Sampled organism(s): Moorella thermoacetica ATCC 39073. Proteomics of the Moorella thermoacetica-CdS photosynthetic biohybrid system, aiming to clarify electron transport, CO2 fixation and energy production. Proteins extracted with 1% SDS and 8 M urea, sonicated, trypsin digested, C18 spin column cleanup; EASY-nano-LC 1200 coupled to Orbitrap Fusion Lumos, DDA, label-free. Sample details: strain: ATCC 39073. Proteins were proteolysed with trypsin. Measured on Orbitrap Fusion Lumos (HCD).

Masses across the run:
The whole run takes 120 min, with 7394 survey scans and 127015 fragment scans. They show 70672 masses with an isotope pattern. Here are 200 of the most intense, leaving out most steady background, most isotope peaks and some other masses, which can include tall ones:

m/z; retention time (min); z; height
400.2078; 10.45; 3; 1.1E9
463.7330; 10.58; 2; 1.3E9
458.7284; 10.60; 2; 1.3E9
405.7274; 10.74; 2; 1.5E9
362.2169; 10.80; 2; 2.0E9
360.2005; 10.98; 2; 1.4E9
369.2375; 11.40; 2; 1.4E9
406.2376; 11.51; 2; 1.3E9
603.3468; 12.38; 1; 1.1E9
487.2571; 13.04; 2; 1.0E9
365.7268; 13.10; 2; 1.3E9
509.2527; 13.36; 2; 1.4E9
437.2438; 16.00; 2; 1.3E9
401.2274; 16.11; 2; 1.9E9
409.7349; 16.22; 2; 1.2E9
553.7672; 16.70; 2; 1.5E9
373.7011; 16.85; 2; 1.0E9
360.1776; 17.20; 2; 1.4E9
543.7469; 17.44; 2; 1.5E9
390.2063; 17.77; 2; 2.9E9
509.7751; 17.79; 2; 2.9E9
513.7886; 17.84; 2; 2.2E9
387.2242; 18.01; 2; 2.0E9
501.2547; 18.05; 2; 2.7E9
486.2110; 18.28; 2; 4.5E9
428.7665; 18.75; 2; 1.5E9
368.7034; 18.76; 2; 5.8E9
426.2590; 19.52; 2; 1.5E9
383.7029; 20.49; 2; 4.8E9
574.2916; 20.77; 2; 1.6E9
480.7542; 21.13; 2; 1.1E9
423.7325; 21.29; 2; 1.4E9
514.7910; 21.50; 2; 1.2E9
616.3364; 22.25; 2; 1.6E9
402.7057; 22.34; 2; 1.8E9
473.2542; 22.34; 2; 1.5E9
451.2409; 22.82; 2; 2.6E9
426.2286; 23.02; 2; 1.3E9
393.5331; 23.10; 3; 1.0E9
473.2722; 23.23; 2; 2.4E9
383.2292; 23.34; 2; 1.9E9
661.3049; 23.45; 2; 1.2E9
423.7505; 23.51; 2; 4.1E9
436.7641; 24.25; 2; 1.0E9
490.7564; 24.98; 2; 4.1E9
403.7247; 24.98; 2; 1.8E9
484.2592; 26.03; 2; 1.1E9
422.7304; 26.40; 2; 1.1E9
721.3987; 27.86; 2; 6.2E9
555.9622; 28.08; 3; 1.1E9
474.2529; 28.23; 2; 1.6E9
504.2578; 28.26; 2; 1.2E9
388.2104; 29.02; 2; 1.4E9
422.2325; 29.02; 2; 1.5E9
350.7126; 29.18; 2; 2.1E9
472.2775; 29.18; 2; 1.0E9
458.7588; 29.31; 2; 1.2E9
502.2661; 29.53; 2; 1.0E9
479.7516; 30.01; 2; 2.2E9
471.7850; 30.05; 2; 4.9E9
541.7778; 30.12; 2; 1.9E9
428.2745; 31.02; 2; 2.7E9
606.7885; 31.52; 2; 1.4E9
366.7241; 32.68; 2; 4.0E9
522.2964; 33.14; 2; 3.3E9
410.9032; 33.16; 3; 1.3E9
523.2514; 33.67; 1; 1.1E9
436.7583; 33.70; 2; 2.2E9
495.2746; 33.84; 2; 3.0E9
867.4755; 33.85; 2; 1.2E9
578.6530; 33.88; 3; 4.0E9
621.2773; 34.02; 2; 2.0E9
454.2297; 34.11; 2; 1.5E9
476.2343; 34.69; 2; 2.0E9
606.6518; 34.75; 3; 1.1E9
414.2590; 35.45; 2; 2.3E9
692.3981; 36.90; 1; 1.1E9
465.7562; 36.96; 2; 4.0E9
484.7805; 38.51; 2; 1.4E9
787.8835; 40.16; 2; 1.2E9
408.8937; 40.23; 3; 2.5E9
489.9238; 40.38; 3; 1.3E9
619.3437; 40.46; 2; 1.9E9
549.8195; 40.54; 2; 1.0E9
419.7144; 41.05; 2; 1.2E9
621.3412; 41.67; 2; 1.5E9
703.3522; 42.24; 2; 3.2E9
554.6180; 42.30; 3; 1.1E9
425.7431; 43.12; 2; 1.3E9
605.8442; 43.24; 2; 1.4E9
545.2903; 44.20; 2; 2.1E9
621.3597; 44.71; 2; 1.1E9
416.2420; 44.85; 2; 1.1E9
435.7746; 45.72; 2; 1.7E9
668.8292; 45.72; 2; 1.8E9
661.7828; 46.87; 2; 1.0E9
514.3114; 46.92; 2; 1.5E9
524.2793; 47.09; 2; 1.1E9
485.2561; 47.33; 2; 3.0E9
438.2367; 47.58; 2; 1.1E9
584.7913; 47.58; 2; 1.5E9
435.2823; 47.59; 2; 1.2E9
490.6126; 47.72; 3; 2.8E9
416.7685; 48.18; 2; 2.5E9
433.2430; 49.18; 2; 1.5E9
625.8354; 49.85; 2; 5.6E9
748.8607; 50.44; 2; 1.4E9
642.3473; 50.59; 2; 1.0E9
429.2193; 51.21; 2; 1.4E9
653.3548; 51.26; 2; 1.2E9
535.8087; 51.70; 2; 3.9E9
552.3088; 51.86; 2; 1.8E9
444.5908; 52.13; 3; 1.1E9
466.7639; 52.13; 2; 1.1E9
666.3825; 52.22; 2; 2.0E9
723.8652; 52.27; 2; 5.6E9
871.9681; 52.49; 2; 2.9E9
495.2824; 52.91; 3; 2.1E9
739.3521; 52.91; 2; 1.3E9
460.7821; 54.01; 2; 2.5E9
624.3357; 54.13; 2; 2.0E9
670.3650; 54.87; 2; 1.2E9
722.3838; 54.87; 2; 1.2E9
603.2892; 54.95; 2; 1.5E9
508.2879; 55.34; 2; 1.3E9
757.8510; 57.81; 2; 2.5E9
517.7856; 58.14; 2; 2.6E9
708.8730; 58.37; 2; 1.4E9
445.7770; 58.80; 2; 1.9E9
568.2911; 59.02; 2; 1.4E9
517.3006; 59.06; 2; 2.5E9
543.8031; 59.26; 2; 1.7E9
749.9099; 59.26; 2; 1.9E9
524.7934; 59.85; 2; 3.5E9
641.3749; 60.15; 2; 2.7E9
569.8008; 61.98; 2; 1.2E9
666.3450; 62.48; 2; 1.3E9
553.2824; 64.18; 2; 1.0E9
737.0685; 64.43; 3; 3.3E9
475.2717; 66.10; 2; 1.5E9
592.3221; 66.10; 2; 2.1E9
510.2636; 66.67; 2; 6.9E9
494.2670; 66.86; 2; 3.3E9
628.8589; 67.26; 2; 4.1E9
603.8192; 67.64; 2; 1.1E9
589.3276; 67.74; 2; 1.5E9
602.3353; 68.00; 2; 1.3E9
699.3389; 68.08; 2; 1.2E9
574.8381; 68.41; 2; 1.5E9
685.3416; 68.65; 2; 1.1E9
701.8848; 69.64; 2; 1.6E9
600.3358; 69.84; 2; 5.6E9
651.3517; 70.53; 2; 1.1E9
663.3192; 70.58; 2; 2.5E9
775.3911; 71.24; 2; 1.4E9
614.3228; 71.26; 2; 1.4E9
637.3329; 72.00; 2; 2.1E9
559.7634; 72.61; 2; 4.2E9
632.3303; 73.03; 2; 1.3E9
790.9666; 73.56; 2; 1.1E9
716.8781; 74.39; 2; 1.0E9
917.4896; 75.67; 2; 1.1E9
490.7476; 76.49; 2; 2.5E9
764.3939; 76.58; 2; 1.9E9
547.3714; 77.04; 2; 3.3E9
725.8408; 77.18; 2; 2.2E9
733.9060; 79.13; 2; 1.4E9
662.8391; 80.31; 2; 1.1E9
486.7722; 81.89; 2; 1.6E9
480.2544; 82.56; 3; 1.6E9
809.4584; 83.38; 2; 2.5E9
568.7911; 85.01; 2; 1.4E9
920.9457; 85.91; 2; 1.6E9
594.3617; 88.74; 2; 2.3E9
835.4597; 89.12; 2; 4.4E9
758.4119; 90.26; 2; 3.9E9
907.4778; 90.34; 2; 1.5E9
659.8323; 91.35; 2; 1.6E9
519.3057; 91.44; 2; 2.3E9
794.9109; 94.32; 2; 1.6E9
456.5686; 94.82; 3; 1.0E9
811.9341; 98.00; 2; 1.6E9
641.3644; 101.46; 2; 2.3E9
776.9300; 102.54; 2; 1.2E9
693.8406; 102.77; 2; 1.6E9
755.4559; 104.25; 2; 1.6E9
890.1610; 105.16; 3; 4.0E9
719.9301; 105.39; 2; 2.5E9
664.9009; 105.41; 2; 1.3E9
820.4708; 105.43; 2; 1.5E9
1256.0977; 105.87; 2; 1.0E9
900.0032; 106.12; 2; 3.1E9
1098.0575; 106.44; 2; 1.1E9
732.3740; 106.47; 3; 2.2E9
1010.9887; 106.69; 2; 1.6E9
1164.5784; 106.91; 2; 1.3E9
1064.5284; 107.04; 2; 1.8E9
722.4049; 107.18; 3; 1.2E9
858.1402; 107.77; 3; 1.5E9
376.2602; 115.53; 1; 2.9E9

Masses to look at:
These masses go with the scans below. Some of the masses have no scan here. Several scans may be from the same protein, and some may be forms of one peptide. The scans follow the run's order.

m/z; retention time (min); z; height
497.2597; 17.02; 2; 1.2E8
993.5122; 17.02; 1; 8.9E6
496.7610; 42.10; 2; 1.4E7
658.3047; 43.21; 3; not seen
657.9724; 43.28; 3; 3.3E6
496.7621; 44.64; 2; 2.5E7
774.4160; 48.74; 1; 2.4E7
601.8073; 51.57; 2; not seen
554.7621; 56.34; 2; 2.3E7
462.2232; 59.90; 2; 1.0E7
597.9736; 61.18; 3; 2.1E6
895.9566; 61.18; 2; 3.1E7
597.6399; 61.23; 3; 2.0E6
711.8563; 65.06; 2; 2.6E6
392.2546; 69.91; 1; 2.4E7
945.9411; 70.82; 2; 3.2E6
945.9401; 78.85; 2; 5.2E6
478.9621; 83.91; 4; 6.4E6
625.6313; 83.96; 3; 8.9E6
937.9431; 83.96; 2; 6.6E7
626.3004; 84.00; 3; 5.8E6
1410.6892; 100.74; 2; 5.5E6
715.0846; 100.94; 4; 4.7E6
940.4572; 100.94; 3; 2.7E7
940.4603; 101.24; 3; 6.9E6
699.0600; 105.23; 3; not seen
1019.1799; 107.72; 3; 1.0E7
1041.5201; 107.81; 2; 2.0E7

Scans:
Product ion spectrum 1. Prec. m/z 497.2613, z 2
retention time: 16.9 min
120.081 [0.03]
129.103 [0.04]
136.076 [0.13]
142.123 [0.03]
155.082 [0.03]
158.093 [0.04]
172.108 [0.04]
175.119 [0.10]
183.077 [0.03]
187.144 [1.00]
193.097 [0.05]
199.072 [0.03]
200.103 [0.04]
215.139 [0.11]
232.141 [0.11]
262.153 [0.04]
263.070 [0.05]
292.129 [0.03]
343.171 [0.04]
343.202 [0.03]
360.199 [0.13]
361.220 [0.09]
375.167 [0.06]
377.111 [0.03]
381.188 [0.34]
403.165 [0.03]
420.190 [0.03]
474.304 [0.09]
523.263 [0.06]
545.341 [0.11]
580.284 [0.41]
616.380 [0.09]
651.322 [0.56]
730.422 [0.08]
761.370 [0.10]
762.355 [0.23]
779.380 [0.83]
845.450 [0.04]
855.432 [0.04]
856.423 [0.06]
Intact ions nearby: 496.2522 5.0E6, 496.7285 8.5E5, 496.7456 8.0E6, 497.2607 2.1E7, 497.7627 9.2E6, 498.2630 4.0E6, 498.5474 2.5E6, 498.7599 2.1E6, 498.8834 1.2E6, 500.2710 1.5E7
Best hit: TIQAGYQGR (99%)
Source protein: Amidohydrolase (Moth_0460, Q2RL98)
Fragment matches: [(136.076, "Y immonium"), (158.093, "y1-NH3"), (172.108, "int(QA-CO)"), (175.119, "y1"), (187.144, "a2"), (200.103, "int(QA)"), (215.139, "b2"), (232.141, "y2"), (292.129, "int(YQ)"), (343.171, "y3-NH3"), (343.202, "b3"), (360.199, "y3"), (420.190, "int(QAGY)"), (523.263, "y4"), (580.284, "y5"), (651.322, "y6"), (762.355, "y7-NH3"), (779.380, "y7")]
Further peaks fit a co-eluting peptide: M[Oxidation]DNAAIVSR (2+, m/z 496.75): y2 262.153, b2 263.070, y3 361.220, b3 377.111, y4 474.304, y5 545.341, y6 616.380, y7 730.422, y8 845.450

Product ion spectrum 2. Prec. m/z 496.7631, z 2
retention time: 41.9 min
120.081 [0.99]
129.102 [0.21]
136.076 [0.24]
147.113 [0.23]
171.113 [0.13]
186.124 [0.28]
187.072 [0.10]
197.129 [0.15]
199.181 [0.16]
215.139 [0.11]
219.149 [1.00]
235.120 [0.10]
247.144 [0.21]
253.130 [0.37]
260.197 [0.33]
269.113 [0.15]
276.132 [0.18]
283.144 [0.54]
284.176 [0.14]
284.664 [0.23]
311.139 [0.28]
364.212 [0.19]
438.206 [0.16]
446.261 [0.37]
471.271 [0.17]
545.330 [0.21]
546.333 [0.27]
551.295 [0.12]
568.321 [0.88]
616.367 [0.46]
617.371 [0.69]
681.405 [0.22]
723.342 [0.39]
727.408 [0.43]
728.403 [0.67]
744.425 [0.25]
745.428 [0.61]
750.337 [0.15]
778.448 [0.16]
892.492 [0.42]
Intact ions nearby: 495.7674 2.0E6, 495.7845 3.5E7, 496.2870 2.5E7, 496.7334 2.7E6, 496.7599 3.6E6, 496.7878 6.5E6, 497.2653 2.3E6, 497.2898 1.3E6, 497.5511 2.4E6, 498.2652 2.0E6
Best hit: LGVDGLGGAPH (90%)
Source protein: Amidohydrolase (Moth_0460, Q2RL98)
Fragment matches: [(171.113, "b2"), (235.120, "y2-H2O"), (253.130, "y2"), (438.206, "y5"), (551.295, "y6"), (723.342, "y8")]

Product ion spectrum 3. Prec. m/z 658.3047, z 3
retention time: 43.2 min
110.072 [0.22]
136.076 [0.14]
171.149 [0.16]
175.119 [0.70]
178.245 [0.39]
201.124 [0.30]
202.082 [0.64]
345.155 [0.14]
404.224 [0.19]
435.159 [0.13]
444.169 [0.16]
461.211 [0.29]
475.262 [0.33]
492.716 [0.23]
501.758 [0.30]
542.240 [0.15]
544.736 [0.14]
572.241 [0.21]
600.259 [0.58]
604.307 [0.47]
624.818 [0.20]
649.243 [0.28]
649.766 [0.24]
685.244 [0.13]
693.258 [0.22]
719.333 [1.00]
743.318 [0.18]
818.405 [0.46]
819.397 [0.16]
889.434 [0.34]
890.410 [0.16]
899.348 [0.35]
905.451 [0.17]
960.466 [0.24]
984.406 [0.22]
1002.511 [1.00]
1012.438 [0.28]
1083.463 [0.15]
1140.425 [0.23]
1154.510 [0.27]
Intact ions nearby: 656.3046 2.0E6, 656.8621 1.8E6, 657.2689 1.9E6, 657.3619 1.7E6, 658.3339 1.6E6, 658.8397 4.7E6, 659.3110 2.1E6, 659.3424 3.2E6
Best hit: VVADHC[Carbamidomethyl]C[Carbamidomethyl]GLAAVDEATAGR selected as M+1 (99%)
Source protein: Amidohydrolase (Moth_0460, Q2RL98)
Fragment matches: [(110.072, "H immonium"), (171.149, "a2"), (175.119, "y1"), (404.224, "y4"), (475.262, "y5"), (542.240, "b10++"), (604.307, "y6"), (719.333, "y7"), (818.405, "y8"), (889.434, "y9"), (890.410, "b18-H2O++"), (899.348, "b8"), (960.466, "y10"), (1012.438, "b9"), (1083.463, "b10"), (1154.510, "b11")]

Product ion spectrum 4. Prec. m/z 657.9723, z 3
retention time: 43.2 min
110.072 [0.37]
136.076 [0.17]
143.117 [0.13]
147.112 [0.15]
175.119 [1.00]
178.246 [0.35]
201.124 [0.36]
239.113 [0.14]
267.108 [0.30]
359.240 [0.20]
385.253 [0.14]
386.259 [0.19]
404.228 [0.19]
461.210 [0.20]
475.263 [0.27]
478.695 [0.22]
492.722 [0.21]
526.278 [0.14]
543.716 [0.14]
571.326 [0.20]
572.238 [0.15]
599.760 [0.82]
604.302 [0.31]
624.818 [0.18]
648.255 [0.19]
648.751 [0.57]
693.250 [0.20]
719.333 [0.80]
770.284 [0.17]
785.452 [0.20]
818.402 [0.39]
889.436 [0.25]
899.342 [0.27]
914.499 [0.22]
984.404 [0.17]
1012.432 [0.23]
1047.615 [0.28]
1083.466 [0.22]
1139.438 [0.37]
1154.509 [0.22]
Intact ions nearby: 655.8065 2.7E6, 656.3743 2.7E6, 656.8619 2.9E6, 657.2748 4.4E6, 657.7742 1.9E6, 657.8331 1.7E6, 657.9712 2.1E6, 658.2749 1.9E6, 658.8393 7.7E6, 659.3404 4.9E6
Best hit: VVADHC[Carbamidomethyl]C[Carbamidomethyl]GLAAVDEATAGR (99%)
Source protein: Amidohydrolase (Moth_0460, Q2RL98)
Fragment matches: [(110.072, "H immonium"), (175.119, "y1"), (404.228, "y4"), (475.263, "y5"), (604.302, "y6"), (719.333, "y7"), (818.402, "y8"), (889.436, "y9"), (899.342, "b8"), (1012.432, "b9"), (1083.466, "b10"), (1154.509, "b11")]

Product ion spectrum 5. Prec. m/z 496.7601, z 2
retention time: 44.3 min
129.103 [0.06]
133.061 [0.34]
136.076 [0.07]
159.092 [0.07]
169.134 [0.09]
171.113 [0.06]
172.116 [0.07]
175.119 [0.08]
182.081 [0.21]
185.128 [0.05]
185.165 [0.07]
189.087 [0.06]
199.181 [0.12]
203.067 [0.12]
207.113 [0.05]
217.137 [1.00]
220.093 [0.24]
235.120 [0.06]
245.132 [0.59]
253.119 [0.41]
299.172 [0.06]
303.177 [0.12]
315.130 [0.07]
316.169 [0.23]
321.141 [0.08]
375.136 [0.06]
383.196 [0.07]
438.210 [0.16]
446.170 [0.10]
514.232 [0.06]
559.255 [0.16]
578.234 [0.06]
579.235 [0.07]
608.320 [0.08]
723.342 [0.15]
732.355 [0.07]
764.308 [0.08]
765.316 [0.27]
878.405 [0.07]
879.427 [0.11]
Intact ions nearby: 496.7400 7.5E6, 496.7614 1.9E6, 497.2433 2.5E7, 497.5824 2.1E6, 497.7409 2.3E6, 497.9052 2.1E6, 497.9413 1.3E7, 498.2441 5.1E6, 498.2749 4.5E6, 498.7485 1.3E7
Same precursor as scan 2, but 2 min later. The peaks in common include scan 2's b2, y5 and y8.
Best hit: LGVDGLGGAPH (90%)
Source protein: Amidohydrolase (Moth_0460, Q2RL98)
Fragment matches: [(171.113, "b2"), (235.120, "y2-H2O"), (438.210, "y5"), (608.320, "y7"), (723.342, "y8"), (879.427, "y10")]

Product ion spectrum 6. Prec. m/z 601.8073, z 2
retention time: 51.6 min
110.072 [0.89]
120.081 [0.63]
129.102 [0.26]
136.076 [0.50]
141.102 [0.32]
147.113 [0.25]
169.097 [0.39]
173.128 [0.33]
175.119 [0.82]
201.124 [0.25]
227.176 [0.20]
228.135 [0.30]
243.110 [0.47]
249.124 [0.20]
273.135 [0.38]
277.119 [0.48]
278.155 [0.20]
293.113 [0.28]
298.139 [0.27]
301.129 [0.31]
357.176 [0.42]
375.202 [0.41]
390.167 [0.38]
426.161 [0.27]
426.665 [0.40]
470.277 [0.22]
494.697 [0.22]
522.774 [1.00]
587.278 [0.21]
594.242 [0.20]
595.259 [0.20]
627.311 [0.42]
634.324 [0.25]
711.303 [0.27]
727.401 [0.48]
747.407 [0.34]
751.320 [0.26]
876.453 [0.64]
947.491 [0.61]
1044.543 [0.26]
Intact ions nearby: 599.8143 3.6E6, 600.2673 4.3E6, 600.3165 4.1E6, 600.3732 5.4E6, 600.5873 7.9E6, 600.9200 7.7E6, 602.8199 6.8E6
Best hit: GTPAELEQVMK (99%)
Source protein: Amidohydrolase (Moth_0460, Q2RL98)
Fragment matches: [(129.102, "y1-H2O"), (147.113, "y1"), (228.135, "a3"), (278.155, "y2"), (298.139, "int(PAE)"), (357.176, "int(EQV)"), (522.774, "y9++"), (634.324, "y5"), (747.407, "y6"), (876.453, "y7"), (947.491, "y8"), (1044.543, "y9")]

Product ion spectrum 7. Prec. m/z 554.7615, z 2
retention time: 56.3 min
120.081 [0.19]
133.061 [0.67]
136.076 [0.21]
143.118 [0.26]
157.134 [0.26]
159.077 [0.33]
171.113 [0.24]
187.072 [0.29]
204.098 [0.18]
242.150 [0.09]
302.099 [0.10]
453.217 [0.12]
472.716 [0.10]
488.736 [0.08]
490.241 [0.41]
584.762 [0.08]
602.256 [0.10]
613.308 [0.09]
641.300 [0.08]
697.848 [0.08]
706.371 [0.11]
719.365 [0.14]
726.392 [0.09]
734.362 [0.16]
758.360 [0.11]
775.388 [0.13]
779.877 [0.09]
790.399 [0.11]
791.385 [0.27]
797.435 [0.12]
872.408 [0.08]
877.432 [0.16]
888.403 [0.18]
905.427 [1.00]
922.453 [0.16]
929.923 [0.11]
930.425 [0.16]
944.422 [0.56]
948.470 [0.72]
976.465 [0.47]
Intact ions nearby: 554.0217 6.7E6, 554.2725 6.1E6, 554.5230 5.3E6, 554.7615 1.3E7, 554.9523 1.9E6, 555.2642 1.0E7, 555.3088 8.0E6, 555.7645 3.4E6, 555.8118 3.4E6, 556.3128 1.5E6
Best hit: DAFRPFGNAN (99%)
Source protein: Amidohydrolase (Moth_0460, Q2RL98)
Fragment matches: [(120.081, "F immonium"), (133.061, "y1"), (159.077, "a2"), (187.072, "b2"), (204.098, "y2"), (453.217, "b8++"), (488.736, "b9++"), (490.241, "b4"), (602.256, "y6-NH3"), (706.371, "a6"), (734.362, "b6"), (758.360, "y7-NH3"), (775.388, "y7"), (791.385, "b7"), (877.432, "a8"), (888.403, "b8-NH3"), (905.427, "b8"), (922.453, "y8"), (948.470, "a9"), (976.465, "b9")]

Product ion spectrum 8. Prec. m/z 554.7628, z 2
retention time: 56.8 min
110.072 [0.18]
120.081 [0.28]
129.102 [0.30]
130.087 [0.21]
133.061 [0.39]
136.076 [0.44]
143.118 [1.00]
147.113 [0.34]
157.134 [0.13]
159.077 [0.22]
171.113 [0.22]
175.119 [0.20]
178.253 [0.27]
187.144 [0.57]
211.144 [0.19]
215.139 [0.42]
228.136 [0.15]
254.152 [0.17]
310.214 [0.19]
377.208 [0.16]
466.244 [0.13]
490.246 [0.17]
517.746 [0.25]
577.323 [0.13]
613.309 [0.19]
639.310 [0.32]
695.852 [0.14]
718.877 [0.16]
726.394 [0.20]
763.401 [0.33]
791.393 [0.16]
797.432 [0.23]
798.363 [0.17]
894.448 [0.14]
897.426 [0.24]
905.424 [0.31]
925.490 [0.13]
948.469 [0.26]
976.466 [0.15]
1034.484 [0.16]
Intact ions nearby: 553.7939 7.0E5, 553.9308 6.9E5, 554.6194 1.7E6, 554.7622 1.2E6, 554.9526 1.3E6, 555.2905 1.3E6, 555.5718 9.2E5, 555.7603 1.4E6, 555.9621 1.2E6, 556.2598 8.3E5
Same precursor as scan 7. Recurring here: scan 7's b4, b7, b8, b9 and y1.
Best hit: DAFRPFGNAN (70%)
Source protein: Amidohydrolase (Moth_0460, Q2RL98), if the peptide is right
Fragment matches: [(120.081, "F immonium"), (133.061, "y1"), (159.077, "a2"), (490.246, "b4"), (791.393, "b7"), (905.424, "b8"), (948.469, "a9"), (976.466, "b9")]

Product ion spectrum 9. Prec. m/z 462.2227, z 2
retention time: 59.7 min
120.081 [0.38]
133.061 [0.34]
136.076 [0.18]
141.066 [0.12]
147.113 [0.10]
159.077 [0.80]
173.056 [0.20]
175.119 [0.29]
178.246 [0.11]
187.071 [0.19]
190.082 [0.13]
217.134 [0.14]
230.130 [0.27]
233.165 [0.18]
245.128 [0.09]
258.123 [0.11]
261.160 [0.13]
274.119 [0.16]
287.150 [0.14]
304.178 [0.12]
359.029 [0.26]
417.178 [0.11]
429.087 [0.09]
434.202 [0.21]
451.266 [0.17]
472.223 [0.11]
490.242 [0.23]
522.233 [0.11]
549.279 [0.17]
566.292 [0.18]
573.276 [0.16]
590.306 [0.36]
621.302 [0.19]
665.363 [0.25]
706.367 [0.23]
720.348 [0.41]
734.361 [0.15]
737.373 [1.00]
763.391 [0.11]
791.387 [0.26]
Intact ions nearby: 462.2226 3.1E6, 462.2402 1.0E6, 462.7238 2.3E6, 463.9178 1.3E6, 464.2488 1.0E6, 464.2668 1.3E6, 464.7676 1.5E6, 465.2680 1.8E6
Compared with scan 7, this peptide measures about 185.08 Da lighter. Shared peaks include that scan's b2, b4, b6, b7 and y1. Moved by the same mass: scan 7's y7 to 590.306 (y5 here), y8 to 737.373 (y6 here).
Best hit: DAFRPFGN (98%)
Source protein: Amidohydrolase (Moth_0460, Q2RL98)
Fragment matches: [(120.081, "F immonium"), (133.061, "y1"), (159.077, "a2"), (173.056, "y2-NH3"), (187.071, "b2"), (190.082, "y2"), (217.134, "int(PF-CO)"), (245.128, "int(PF)"), (304.178, "int(FR)"), (417.178, "y4-NH3"), (434.202, "y4"), (490.242, "b4"), (573.276, "y5-NH3"), (590.306, "y5"), (706.367, "a6"), (720.348, "y6-NH3"), (734.361, "b6"), (737.373, "y6"), (763.391, "a7"), (791.387, "b7")]

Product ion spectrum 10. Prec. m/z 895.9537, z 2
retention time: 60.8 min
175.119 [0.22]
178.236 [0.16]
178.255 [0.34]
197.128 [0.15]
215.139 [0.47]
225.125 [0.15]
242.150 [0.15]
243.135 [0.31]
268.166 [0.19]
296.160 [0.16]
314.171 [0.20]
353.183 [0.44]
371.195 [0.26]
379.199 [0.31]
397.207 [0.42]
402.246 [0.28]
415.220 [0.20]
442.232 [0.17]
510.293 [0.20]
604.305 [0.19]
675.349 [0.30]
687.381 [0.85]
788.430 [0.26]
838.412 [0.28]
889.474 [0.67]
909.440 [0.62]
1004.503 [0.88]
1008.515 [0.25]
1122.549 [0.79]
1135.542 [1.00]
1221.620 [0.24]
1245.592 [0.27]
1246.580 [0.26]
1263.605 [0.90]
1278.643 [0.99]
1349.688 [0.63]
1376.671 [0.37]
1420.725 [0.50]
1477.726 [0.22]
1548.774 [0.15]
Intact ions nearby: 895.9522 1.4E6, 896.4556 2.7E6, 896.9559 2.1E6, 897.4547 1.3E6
Best hit: ELQAAGVNVAYASDNIR (99%)
Source protein: Amidohydrolase (Moth_0460, Q2RL98)
Fragment matches: [(175.119, "y1"), (215.139, "a2"), (225.125, "b2-H2O"), (242.150, "int(LQ)"), (243.135, "b2"), (353.183, "b3-H2O"), (371.195, "b3"), (402.246, "y3"), (442.232, "b4"), (604.305, "y5"), (675.349, "y6"), (838.412, "y7"), (909.440, "y8"), (1008.515, "y9"), (1122.549, "y10"), (1221.620, "y11"), (1278.643, "y12"), (1349.688, "y13"), (1420.725, "y14"), (1548.774, "y15")]
Further peaks fit a co-eluting peptide: EIATLQMDTTPSTINR (2+, m/z 895.95): b3 314.171, b4 415.220, y6 687.381, y7 788.430, y8 889.474, y9 1004.503, y10 1135.542, y11 1263.605, y13 1477.726

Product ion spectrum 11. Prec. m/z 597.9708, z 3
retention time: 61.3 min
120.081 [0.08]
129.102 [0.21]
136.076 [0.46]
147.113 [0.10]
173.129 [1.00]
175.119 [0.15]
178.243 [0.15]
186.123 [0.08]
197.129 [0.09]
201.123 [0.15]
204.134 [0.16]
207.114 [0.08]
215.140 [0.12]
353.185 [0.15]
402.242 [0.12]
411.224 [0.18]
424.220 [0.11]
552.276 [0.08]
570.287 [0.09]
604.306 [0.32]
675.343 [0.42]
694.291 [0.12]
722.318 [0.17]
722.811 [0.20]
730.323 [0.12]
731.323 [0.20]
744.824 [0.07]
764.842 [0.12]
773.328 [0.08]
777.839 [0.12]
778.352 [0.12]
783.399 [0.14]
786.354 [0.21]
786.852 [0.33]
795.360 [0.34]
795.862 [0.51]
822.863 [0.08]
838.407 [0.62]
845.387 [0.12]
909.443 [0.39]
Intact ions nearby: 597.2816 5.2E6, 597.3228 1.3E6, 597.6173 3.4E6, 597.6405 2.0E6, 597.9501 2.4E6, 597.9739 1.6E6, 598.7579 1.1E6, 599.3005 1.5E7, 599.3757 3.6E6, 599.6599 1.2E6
Best hit: ELQAAGVNVAYASDNIR selected as M+1 (80%); ELQAAGVN[Deamidated]VAYASDNIR (10%)
Source protein: Amidohydrolase (Moth_0460, Q2RL98)
Fragment matches (first sequence): [(136.076, "Y immonium"), (175.119, "y1"), (215.140, "a2"), (353.185, "b3-H2O"), (402.242, "y3"), (424.220, "b4-H2O"), (552.276, "b6-H2O"), (570.287, "b6"), (604.306, "y5"), (675.343, "y6"), (783.399, "b8"), (838.407, "y7"), (909.443, "y8")]

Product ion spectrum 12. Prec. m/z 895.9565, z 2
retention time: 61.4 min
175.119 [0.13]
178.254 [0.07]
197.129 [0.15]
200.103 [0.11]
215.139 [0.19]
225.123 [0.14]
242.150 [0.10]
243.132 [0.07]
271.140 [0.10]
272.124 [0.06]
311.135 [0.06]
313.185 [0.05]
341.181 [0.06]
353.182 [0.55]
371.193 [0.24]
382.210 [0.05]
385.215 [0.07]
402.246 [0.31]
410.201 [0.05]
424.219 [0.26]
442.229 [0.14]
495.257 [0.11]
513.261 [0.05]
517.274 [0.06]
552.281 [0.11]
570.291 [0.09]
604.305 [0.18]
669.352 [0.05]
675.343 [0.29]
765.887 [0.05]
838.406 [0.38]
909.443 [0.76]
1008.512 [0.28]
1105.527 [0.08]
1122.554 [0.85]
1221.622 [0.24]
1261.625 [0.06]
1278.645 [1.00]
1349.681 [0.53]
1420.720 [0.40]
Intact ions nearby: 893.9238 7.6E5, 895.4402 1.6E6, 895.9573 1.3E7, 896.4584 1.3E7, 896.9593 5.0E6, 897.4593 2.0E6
The same precursor as scan 10. Recurring here: that scan's y7, y8, y9, y10, y11, y12, y13 and y14.
Best hit: ELQAAGVNVAYASDNIR (99%)
Source protein: Amidohydrolase (Moth_0460, Q2RL98)
Fragment matches: [(175.119, "y1"), (200.103, "int(QA)"), (215.139, "a2"), (225.123, "b2-H2O"), (242.150, "int(LQ)"), (243.132, "b2"), (271.140, "int(QAA)"), (313.185, "int(LQA)"), (353.182, "b3-H2O"), (371.193, "b3"), (385.215, "y3-NH3"), (402.246, "y3"), (424.219, "b4-H2O"), (442.229, "b4"), (495.257, "b5-H2O"), (517.274, "y4"), (552.281, "b6-H2O"), (570.291, "b6"), (604.305, "y5"), (669.352, "b7"), (675.343, "y6"), (765.887, "y15-H2O++"), (838.406, "y7"), (909.443, "y8"), (1008.512, "y9"), (1105.527, "y10-NH3"), (1122.554, "y10"), (1221.622, "y11"), (1261.625, "y12-NH3"), (1278.645, "y12"), (1349.681, "y13"), (1420.720, "y14")]

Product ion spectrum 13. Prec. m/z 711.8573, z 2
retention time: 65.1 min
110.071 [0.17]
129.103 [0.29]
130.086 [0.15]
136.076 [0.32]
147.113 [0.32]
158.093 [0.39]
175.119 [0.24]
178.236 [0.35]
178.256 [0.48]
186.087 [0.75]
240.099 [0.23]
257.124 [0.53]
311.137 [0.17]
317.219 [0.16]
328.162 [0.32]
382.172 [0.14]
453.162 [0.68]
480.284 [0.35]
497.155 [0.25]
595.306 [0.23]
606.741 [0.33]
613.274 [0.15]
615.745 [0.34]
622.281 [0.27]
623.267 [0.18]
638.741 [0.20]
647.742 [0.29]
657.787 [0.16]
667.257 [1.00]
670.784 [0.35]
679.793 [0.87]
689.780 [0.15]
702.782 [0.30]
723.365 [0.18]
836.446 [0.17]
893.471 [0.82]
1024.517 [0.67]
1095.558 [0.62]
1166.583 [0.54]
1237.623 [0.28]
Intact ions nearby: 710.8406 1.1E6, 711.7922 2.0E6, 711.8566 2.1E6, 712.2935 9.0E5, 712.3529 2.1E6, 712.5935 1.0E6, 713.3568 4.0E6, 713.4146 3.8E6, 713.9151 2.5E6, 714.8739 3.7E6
Best hit: NAAAAMGLQDYGIK (99%)
Source protein: Amidohydrolase (Moth_0460, Q2RL98)
Fragment matches: [(129.103, "y1-H2O"), (130.086, "y1-NH3"), (136.076, "Y immonium"), (147.113, "y1"), (158.093, "a2"), (186.087, "b2"), (240.099, "b3-NH3"), (257.124, "b3"), (311.137, "b4-NH3"), (317.219, "y3"), (328.162, "b4"), (382.172, "b5-NH3"), (480.284, "y4"), (595.306, "y5"), (723.365, "y6"), (836.446, "y7"), (893.471, "y8"), (1024.517, "y9"), (1095.558, "y10"), (1166.583, "y11"), (1237.623, "y12")]

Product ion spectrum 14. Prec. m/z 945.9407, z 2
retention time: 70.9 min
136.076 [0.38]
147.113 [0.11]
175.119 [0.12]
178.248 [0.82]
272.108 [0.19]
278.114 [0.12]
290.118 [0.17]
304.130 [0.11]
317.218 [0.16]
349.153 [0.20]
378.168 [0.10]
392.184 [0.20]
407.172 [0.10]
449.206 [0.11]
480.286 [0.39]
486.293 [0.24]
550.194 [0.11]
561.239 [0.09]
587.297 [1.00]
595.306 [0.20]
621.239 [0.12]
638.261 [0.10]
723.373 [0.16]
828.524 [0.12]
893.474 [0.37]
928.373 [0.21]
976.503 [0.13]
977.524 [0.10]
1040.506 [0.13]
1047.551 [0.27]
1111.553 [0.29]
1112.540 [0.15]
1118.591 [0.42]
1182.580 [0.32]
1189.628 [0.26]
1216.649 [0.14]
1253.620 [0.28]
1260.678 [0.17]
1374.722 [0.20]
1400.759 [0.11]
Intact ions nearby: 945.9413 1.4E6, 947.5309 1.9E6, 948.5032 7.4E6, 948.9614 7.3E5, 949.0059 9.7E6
Relative to scan 13, the neutral mass is about 468.17 Da heavier. Recurring here: that scan's y1, y3, y4, y5, y6 and y8.
Best hit: MGTYNAAAAM[Oxidation]GLQDYGIK (99%)
Source protein: Amidohydrolase (Moth_0460, Q2RL98)
Fragment matches: [(136.076, "Y immonium"), (147.113, "y1"), (272.108, "b3-H2O"), (290.118, "b3"), (317.218, "y3"), (349.153, "int(YNA)"), (449.206, "int(DYGI)"), (480.286, "y4"), (550.194, "b5-NH3"), (595.306, "y5"), (621.239, "b6-NH3"), (638.261, "b6"), (723.373, "y6"), (893.474, "y8"), (1040.506, "y9"), (1047.551, "y10-CH4SO"), (1111.553, "y10"), (1118.591, "y11-CH4SO"), (1182.580, "y11"), (1189.628, "y12-CH4SO"), (1253.620, "y12")]

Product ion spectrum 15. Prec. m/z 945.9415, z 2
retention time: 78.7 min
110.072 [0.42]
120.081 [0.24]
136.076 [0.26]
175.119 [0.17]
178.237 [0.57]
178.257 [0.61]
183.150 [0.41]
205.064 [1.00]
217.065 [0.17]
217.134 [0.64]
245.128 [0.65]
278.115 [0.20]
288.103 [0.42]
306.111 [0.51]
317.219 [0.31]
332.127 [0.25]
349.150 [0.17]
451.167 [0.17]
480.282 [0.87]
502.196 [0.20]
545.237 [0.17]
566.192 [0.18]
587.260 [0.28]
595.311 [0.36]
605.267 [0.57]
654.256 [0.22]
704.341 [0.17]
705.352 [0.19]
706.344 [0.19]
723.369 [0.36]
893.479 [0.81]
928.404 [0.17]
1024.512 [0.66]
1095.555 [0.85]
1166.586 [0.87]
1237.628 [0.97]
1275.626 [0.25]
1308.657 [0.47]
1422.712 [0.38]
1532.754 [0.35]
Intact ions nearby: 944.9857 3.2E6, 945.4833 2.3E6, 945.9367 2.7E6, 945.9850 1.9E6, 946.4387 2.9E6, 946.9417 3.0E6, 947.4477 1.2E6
The same precursor as scan 14, but 8 min later. A modification may sit on another residue here, which would move the fragments between the two sites. Recurring here: that scan's y3, y4, y5, y6 and y8.
Best hit: M[Oxidation]GTYNAAAAMGLQDYGIK (99%)
Source protein: Amidohydrolase (Moth_0460, Q2RL98)
Fragment matches: [(136.076, "Y immonium"), (205.064, "b2"), (278.115, "a3"), (288.103, "b3-H2O"), (306.111, "b3"), (317.219, "y3"), (349.150, "int(YNA)"), (451.167, "b4-H2O"), (480.282, "y4"), (566.192, "b5-NH3"), (595.311, "y5"), (654.256, "b6"), (705.352, "y6-H2O"), (706.344, "y6-NH3"), (723.369, "y6"), (893.479, "y8"), (1024.512, "y9"), (1095.555, "y10"), (1166.586, "y11"), (1237.628, "y12"), (1308.657, "y13"), (1422.712, "y14")]

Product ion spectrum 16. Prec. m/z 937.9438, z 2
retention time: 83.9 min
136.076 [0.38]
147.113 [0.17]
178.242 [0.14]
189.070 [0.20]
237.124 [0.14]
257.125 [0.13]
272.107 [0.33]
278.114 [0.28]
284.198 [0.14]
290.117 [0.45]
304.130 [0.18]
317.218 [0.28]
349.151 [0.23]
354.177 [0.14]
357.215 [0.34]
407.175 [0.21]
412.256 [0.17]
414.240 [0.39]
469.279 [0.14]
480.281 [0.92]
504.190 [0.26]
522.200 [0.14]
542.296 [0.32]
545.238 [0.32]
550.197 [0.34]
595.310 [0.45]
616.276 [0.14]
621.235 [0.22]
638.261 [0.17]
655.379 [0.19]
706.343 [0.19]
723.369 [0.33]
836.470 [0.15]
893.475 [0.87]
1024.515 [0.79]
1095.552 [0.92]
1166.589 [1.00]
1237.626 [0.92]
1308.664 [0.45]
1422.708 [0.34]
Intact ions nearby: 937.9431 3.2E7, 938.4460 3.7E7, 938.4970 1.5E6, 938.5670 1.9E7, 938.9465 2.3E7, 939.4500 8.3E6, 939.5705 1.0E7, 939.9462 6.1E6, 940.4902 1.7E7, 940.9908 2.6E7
Compared with scan 14, this peptide measures about 15.99 Da lighter. Recurring here: that scan's b3, b6, y1, y3, y4, y5, y6 and y8. Moved by the same mass: that scan's y9 to 1024.515, y10 to 1095.552, y11 to 1166.589, y12 to 1237.626.
Best hit: MGTYNAAAAMGLQDYGIK (99%)
Source protein: Amidohydrolase (Moth_0460, Q2RL98)
Fragment matches: [(136.076, "Y immonium"), (147.113, "y1"), (189.070, "b2"), (257.125, "int(NAA)"), (272.107, "b3-H2O"), (278.114, "int(YN)"), (290.117, "b3"), (317.218, "y3"), (349.151, "int(YNA)"), (480.281, "y4"), (550.197, "b5-NH3"), (595.310, "y5"), (621.235, "b6-NH3"), (638.261, "b6"), (706.343, "y6-NH3"), (723.369, "y6"), (893.475, "y8"), (1024.515, "y9"), (1095.552, "y10"), (1166.589, "y11"), (1237.626, "y12"), (1308.664, "y13"), (1422.708, "y14")]

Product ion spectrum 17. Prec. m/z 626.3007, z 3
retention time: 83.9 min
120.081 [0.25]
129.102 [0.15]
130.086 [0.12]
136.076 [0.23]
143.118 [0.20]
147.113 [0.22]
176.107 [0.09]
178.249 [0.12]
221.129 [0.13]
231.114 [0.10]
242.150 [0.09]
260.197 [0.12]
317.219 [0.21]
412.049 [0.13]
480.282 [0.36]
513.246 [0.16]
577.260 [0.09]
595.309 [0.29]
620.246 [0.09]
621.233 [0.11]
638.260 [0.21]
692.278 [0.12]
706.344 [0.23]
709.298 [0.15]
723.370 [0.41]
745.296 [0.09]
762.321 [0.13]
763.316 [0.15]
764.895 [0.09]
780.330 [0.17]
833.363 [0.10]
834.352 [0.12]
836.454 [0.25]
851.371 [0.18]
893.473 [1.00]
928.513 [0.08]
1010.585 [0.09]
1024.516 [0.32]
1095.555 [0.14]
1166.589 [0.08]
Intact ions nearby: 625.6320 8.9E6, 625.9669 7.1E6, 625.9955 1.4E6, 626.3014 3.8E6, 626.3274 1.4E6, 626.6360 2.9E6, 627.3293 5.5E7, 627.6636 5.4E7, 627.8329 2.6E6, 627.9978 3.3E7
Best hit: MGTYNAAAAMGLQDYGIK selected as M+2 (99%)
Source protein: Amidohydrolase (Moth_0460, Q2RL98)
Fragment matches: [(129.102, "y1-H2O"), (130.086, "y1-NH3"), (136.076, "Y immonium"), (147.113, "y1"), (242.150, "int(LQ)"), (260.197, "y2"), (317.219, "y3"), (480.282, "y4"), (595.309, "y5"), (620.246, "b6-H2O"), (621.233, "b6-NH3"), (638.260, "b6"), (692.278, "b7-NH3"), (706.344, "y6-NH3"), (709.298, "b7"), (723.370, "y6"), (762.321, "b8-H2O"), (780.330, "b8"), (833.363, "b9-H2O"), (834.352, "b9-NH3"), (836.454, "y7"), (851.371, "b9"), (893.473, "y8"), (1024.516, "y9"), (1095.555, "y10"), (1166.589, "y11")]

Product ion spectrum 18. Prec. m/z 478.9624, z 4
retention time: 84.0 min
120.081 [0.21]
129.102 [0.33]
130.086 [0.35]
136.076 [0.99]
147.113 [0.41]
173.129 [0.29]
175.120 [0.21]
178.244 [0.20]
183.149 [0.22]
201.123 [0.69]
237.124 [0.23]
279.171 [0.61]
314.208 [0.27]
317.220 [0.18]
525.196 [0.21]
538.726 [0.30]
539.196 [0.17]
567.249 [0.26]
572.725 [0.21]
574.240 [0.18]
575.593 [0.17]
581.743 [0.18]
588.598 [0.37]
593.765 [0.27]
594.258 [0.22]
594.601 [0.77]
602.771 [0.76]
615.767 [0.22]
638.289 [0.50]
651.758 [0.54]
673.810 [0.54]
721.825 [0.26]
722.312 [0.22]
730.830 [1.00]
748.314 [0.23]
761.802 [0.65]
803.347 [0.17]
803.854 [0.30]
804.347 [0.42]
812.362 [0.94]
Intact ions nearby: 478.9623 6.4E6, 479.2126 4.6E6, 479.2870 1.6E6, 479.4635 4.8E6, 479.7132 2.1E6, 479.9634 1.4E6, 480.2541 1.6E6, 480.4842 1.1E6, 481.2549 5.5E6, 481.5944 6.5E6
Best hit: MGTYNAAAAMGLQDYGIK with a calcium ion in place of two protons (+37.947 Da); the site is not settled (40%)
Source protein: Amidohydrolase (Moth_0460, Q2RL98), if the peptide is right
Fragment matches: [(129.102, "y1-H2O"), (130.086, "y1-NH3"), (136.076, "Y immonium"), (147.113, "y1"), (317.220, "y3"), (567.249, "y10++"), (593.765, "y11-H2O++"), (594.258, "y11-NH3++"), (602.771, "y11++"), (638.289, "y12++"), (673.810, "y13++"), (721.825, "y14-H2O++"), (722.312, "y14-NH3++"), (730.830, "y14++"), (803.854, "y15-NH3++"), (812.362, "y15++")]

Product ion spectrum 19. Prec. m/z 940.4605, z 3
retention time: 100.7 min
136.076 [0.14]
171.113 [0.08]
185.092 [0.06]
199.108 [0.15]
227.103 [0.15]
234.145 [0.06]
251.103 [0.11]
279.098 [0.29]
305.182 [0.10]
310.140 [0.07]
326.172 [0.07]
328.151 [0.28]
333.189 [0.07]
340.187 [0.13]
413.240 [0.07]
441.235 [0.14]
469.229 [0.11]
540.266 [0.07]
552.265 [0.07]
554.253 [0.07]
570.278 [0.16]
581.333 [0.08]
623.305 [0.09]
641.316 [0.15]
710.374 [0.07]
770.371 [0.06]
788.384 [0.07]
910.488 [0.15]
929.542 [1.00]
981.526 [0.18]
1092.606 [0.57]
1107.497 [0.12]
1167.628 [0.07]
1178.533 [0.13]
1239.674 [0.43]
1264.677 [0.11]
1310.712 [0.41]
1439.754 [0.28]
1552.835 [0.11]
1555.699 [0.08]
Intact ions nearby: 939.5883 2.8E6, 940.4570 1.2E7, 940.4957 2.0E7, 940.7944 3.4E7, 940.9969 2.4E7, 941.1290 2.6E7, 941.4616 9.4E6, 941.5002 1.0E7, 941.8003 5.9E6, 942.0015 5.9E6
Best hit: YDVPIDLHADETDAPSVASLEYIASK (90%)
Source protein: Amidohydrolase (Moth_0460, Q2RL98)
Fragment matches: [(136.076, "Y immonium"), (234.145, "y2"), (251.103, "a2"), (279.098, "b2"), (305.182, "y3"), (326.172, "int(PID)"), (570.278, "b10++"), (581.333, "y5"), (710.374, "y6"), (910.488, "y8"), (981.526, "y9"), (1167.628, "y11"), (1264.677, "y12"), (1555.699, "b14")]
Further peaks fit a co-eluting peptide: TPELEAFYPTSVLVTGR (2+, m/z 940.50): b2 199.108, b3 328.151, y3 333.189, b4 441.235, b6 641.316, b7 788.384, y9 929.542, y10 1092.606, y11 1239.674, y12 1310.712, y13 1439.754, y14 1552.835

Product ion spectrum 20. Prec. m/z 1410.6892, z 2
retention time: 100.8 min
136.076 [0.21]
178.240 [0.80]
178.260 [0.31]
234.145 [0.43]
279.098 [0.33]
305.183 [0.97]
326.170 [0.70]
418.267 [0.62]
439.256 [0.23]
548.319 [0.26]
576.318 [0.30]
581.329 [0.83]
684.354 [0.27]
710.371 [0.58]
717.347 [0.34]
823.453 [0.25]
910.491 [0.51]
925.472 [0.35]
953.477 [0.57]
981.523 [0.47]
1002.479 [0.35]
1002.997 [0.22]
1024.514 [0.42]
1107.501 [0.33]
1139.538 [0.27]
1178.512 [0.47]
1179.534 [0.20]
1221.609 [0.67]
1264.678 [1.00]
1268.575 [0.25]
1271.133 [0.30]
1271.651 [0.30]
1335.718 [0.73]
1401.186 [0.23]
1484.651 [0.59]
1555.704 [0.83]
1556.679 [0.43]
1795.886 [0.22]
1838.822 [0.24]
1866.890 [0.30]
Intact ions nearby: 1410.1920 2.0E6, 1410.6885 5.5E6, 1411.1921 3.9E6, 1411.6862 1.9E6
Best hit: YDVPIDLHADETDAPSVASLEYIASK selected as M+1 (99%)
Source protein: Amidohydrolase (Moth_0460, Q2RL98)
Fragment matches: [(136.076, "Y immonium"), (234.145, "y2"), (279.098, "b2"), (305.183, "y3"), (326.170, "int(PID)"), (418.267, "y4"), (439.256, "int(PIDL)"), (576.318, "int(PIDLH)"), (581.329, "y5"), (710.371, "y6"), (823.453, "y7"), (910.491, "y8"), (953.477, "b8"), (981.523, "y9"), (1002.479, "y19++"), (1024.514, "b9"), (1139.538, "b10"), (1221.609, "y23++"), (1264.678, "y12"), (1268.575, "b11"), (1271.133, "y24++"), (1335.718, "y13"), (1401.186, "precursor-H2O++"), (1484.651, "b13"), (1555.704, "b14"), (1795.886, "y17"), (1838.822, "b17"), (1866.890, "y18")]

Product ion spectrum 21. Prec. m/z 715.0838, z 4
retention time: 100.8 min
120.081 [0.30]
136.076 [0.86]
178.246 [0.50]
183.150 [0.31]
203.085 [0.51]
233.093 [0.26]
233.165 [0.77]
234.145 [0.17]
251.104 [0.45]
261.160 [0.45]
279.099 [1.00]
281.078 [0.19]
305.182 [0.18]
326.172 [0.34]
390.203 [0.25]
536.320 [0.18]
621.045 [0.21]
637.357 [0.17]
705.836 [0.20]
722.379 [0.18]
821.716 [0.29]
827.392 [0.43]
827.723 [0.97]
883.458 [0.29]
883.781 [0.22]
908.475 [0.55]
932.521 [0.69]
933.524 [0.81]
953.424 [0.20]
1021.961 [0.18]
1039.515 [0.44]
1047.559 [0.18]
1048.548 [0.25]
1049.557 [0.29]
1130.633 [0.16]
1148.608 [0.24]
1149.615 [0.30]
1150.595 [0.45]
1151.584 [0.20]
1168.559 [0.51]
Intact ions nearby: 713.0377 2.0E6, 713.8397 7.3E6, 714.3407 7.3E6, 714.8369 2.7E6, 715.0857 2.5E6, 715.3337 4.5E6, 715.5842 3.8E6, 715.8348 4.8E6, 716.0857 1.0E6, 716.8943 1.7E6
Best hit: YDVPIDLHADETDAPSVASLEYIASK + a calcium ion in place of two protons (+37.947 Da) (site open) (40%)
Source protein: Amidohydrolase (Moth_0460, Q2RL98), if the peptide is right
Fragment matches: [(136.076, "Y immonium"), (234.145, "y2"), (251.104, "a2"), (279.099, "b2"), (305.182, "y3"), (326.172, "int(PID)"), (827.392, "y23+++"), (827.723, "y23+++ 13C"), (1149.615, "y11-H2O"), (1150.595, "y11-NH3")]

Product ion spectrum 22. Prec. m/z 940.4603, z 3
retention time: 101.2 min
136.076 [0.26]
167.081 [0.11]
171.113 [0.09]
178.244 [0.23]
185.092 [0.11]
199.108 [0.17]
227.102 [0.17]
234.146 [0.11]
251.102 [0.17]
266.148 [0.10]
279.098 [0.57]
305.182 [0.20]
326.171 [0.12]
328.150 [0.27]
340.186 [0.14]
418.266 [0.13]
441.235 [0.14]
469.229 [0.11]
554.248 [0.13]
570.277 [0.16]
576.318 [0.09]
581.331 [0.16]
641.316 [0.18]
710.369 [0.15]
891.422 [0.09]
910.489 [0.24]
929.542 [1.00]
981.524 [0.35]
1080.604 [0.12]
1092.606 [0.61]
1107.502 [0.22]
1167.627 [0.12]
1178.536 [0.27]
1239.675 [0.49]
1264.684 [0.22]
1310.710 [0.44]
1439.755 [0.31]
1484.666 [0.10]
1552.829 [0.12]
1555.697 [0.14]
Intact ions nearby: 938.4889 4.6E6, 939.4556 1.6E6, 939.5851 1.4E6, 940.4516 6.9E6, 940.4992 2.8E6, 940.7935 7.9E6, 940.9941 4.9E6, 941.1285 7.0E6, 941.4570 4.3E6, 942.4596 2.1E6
Same precursor as scan 19. Shared peaks include scan 19's y2, y3, y5, y6, y8, y9, y11 and y12.
Best hit: YDVPIDLHADETDAPSVASLEYIASK (99%)
Source protein: Amidohydrolase (Moth_0460, Q2RL98)
Fragment matches: [(136.076, "Y immonium"), (234.146, "y2"), (251.102, "a2"), (279.098, "b2"), (305.182, "y3"), (326.171, "int(PID)"), (418.266, "y4"), (570.277, "b10++"), (576.318, "int(PIDLH)"), (581.331, "y5"), (710.369, "y6"), (910.489, "y8"), (981.524, "y9"), (1080.604, "y10"), (1167.627, "y11"), (1264.684, "y12"), (1484.666, "b13"), (1555.697, "b14")]
Further peaks fit a co-eluting peptide: TPELEAFYPTSVLVTGR (2+, m/z 940.50): b2 199.108, b3 328.150, b4 441.235, b6 641.316, y9 929.542, y10 1092.606, y11 1239.675, y12 1310.710, y13 1439.755

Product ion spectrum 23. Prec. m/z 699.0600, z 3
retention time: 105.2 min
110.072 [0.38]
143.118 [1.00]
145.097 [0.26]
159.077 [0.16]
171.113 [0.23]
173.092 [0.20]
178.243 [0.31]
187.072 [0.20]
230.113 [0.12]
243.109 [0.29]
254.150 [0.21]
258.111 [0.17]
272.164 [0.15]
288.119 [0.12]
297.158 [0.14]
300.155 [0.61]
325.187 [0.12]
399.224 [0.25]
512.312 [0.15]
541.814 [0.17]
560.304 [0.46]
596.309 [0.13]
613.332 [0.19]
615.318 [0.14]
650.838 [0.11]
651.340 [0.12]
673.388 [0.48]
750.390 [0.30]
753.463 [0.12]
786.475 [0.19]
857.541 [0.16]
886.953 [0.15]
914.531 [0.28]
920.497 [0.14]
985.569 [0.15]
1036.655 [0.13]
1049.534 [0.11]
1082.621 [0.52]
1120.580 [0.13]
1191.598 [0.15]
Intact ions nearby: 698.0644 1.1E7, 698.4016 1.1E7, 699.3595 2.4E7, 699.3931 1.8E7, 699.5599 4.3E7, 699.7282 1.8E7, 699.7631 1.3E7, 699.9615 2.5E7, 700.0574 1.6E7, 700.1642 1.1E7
Best hit: ADLVLLDATTPAGAIIGQVEK (99%)
Source protein: Amidohydrolase (Moth_0460, Q2RL98)
Fragment matches: [(143.118, "int(IG-CO)"), (145.097, "int(AT-CO)"), (159.077, "a2"), (171.113, "int(IG)"), (173.092, "int(AT)"), (187.072, "b2"), (272.164, "a3"), (288.119, "int(DAT)"), (297.158, "int(PAGA)"), (300.155, "b3"), (399.224, "b4"), (512.312, "b5"), (541.814, "y11++"), (560.304, "y5"), (673.388, "y6"), (786.475, "y7"), (914.531, "y9"), (985.569, "y10"), (1082.621, "y11")]

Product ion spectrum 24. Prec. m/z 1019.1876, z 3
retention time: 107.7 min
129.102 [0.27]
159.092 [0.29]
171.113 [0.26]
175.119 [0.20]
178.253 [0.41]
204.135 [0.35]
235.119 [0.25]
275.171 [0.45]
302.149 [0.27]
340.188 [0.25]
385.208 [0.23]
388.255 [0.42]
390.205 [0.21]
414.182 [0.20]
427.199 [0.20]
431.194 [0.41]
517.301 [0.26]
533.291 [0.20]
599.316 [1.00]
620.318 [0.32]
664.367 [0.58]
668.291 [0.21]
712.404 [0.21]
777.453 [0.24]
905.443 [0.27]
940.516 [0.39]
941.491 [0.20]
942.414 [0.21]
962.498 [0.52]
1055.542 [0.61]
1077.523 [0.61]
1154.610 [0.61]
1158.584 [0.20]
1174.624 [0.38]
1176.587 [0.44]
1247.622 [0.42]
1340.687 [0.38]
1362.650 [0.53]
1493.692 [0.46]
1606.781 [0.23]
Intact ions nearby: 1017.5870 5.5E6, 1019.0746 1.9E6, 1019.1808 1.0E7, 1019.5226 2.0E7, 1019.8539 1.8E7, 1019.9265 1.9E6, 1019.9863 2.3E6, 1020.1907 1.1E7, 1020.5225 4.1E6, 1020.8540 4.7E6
Best hit: LGVDGLGGAPHLSPGMQQWVDYIFELAGK (99%)
Source protein: Amidohydrolase (Moth_0460, Q2RL98)
Fragment matches: [(129.102, "y1-H2O"), (159.092, "W immonium"), (171.113, "b2"), (204.135, "y2"), (275.171, "y3"), (385.208, "b4"), (388.255, "y4"), (390.205, "int(IFE)"), (414.182, "int(PGMQ)"), (517.301, "y5"), (664.367, "y6"), (777.453, "y7"), (940.516, "y8"), (1055.542, "y9"), (1154.610, "y10"), (1158.584, "y20++"), (1174.624, "b13"), (1340.687, "y11")]

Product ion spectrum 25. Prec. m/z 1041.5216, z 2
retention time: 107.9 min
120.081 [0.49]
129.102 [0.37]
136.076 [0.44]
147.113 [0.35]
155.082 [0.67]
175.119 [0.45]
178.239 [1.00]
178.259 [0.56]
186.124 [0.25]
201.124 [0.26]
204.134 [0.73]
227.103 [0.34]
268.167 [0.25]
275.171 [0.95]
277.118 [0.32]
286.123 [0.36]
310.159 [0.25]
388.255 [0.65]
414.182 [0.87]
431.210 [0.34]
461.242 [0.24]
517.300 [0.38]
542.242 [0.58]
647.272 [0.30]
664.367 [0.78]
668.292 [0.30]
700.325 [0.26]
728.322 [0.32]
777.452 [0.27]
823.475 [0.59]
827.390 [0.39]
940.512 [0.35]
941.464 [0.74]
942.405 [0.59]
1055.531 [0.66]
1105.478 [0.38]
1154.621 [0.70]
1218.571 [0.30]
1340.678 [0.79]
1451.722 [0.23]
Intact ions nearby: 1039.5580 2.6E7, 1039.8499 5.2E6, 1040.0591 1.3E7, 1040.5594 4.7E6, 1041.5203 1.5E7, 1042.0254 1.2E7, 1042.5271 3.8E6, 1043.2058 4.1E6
Against scan 24, this peptide measures about 973.51 Da lighter. Recurring here: scan 24's y4, y5, y6, y7, y8, y9, y10 and y11.
Best hit: LSPGMQQWVDYIFELAGK (99%)
Source protein: Amidohydrolase (Moth_0460, Q2RL98)
Fragment matches: [(120.081, "F immonium"), (129.102, "y1-H2O"), (136.076, "Y immonium"), (147.113, "y1"), (155.082, "int(PG)"), (186.124, "y2-H2O"), (201.124, "b2"), (204.134, "y2"), (275.171, "y3"), (277.118, "int(FE)"), (286.123, "int(PGM)"), (388.255, "y4"), (414.182, "int(PGMQ)"), (461.242, "int(FELA)"), (517.300, "y5"), (542.242, "int(PGMQQ)"), (664.367, "y6"), (728.322, "int(PGMQQW)"), (777.452, "y7"), (940.512, "y8"), (941.464, "y16++"), (1055.531, "y9"), (1154.621, "y10"), (1340.678, "y11"), (1451.722, "y12-NH3")]

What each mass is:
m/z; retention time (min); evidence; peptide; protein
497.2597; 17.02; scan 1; TIQAGYQGR; Amidohydrolase (Q2RL98)
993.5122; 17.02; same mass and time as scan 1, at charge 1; TIQAGYQGR; Amidohydrolase (Q2RL98)
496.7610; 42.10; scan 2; LGVDGLGGAPH; Amidohydrolase (Q2RL98)
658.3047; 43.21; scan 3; VVADHC[Carbamidomethyl]C[Carbamidomethyl]GLAAVDEATAGR selected as M+1; Amidohydrolase (Q2RL98)
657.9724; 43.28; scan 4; VVADHC[Carbamidomethyl]C[Carbamidomethyl]GLAAVDEATAGR; Amidohydrolase (Q2RL98)
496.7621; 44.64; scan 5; LGVDGLGGAPH; Amidohydrolase (Q2RL98)
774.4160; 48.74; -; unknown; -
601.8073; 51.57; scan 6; GTPAELEQVMK; Amidohydrolase (Q2RL98)
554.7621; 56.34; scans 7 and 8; DAFRPFGNAN; Amidohydrolase (Q2RL98)
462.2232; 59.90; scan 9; DAFRPFGN; Amidohydrolase (Q2RL98)
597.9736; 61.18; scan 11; ELQAAGVNVAYASDNIR selected as M+1 (uncertain); Amidohydrolase (Q2RL98)
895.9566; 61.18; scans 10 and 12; ELQAAGVNVAYASDNIR; Amidohydrolase (Q2RL98)
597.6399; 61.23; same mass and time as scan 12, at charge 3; ELQAAGVNVAYASDNIR; Amidohydrolase (Q2RL98)
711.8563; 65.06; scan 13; NAAAAMGLQDYGIK; Amidohydrolase (Q2RL98)
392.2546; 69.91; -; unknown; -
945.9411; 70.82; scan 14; MGTYNAAAAM[Oxidation]GLQDYGIK; Amidohydrolase (Q2RL98)
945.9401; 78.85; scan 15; M[Oxidation]GTYNAAAAMGLQDYGIK; Amidohydrolase (Q2RL98)
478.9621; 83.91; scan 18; MGTYNAAAAMGLQDYGIK + a calcium ion in place of two protons (+37.947 Da) (site open) (only a guess); Amidohydrolase (Q2RL98), if the peptide is right
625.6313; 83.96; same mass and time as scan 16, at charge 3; MGTYNAAAAMGLQDYGIK; Amidohydrolase (Q2RL98)
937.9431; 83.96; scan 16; MGTYNAAAAMGLQDYGIK; Amidohydrolase (Q2RL98)
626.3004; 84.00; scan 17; MGTYNAAAAMGLQDYGIK selected as M+2; Amidohydrolase (Q2RL98)
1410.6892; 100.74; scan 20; YDVPIDLHADETDAPSVASLEYIASK selected as M+1; Amidohydrolase (Q2RL98)
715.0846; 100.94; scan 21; YDVPIDLHADETDAPSVASLEYIASK, carrying a calcium ion in place of two protons (+37.947 Da) at an undetermined site (only a guess); Amidohydrolase (Q2RL98), if the peptide is right
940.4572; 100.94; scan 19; YDVPIDLHADETDAPSVASLEYIASK; Amidohydrolase (Q2RL98)
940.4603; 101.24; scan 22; YDVPIDLHADETDAPSVASLEYIASK; Amidohydrolase (Q2RL98)
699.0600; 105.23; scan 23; ADLVLLDATTPAGAIIGQVEK; Amidohydrolase (Q2RL98)
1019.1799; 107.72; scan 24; LGVDGLGGAPHLSPGMQQWVDYIFELAGK; Amidohydrolase (Q2RL98)
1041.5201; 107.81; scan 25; LSPGMQQWVDYIFELAGK; Amidohydrolase (Q2RL98)

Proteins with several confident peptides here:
- Scans 1, 2, 3, 4, 5, 6, 7, 9, 10, 11, 12, 13, 14, 15, 16, 17, 19, 20, 22, 23, 24 and 25: 13 peptides of Amidohydrolase (Moth_0460, Q2RL98). These scans cover residues 170-252, 292-318, 333-361 and 366-386 of its 407 residues. Scans 8, 18 and 21 may belong here too.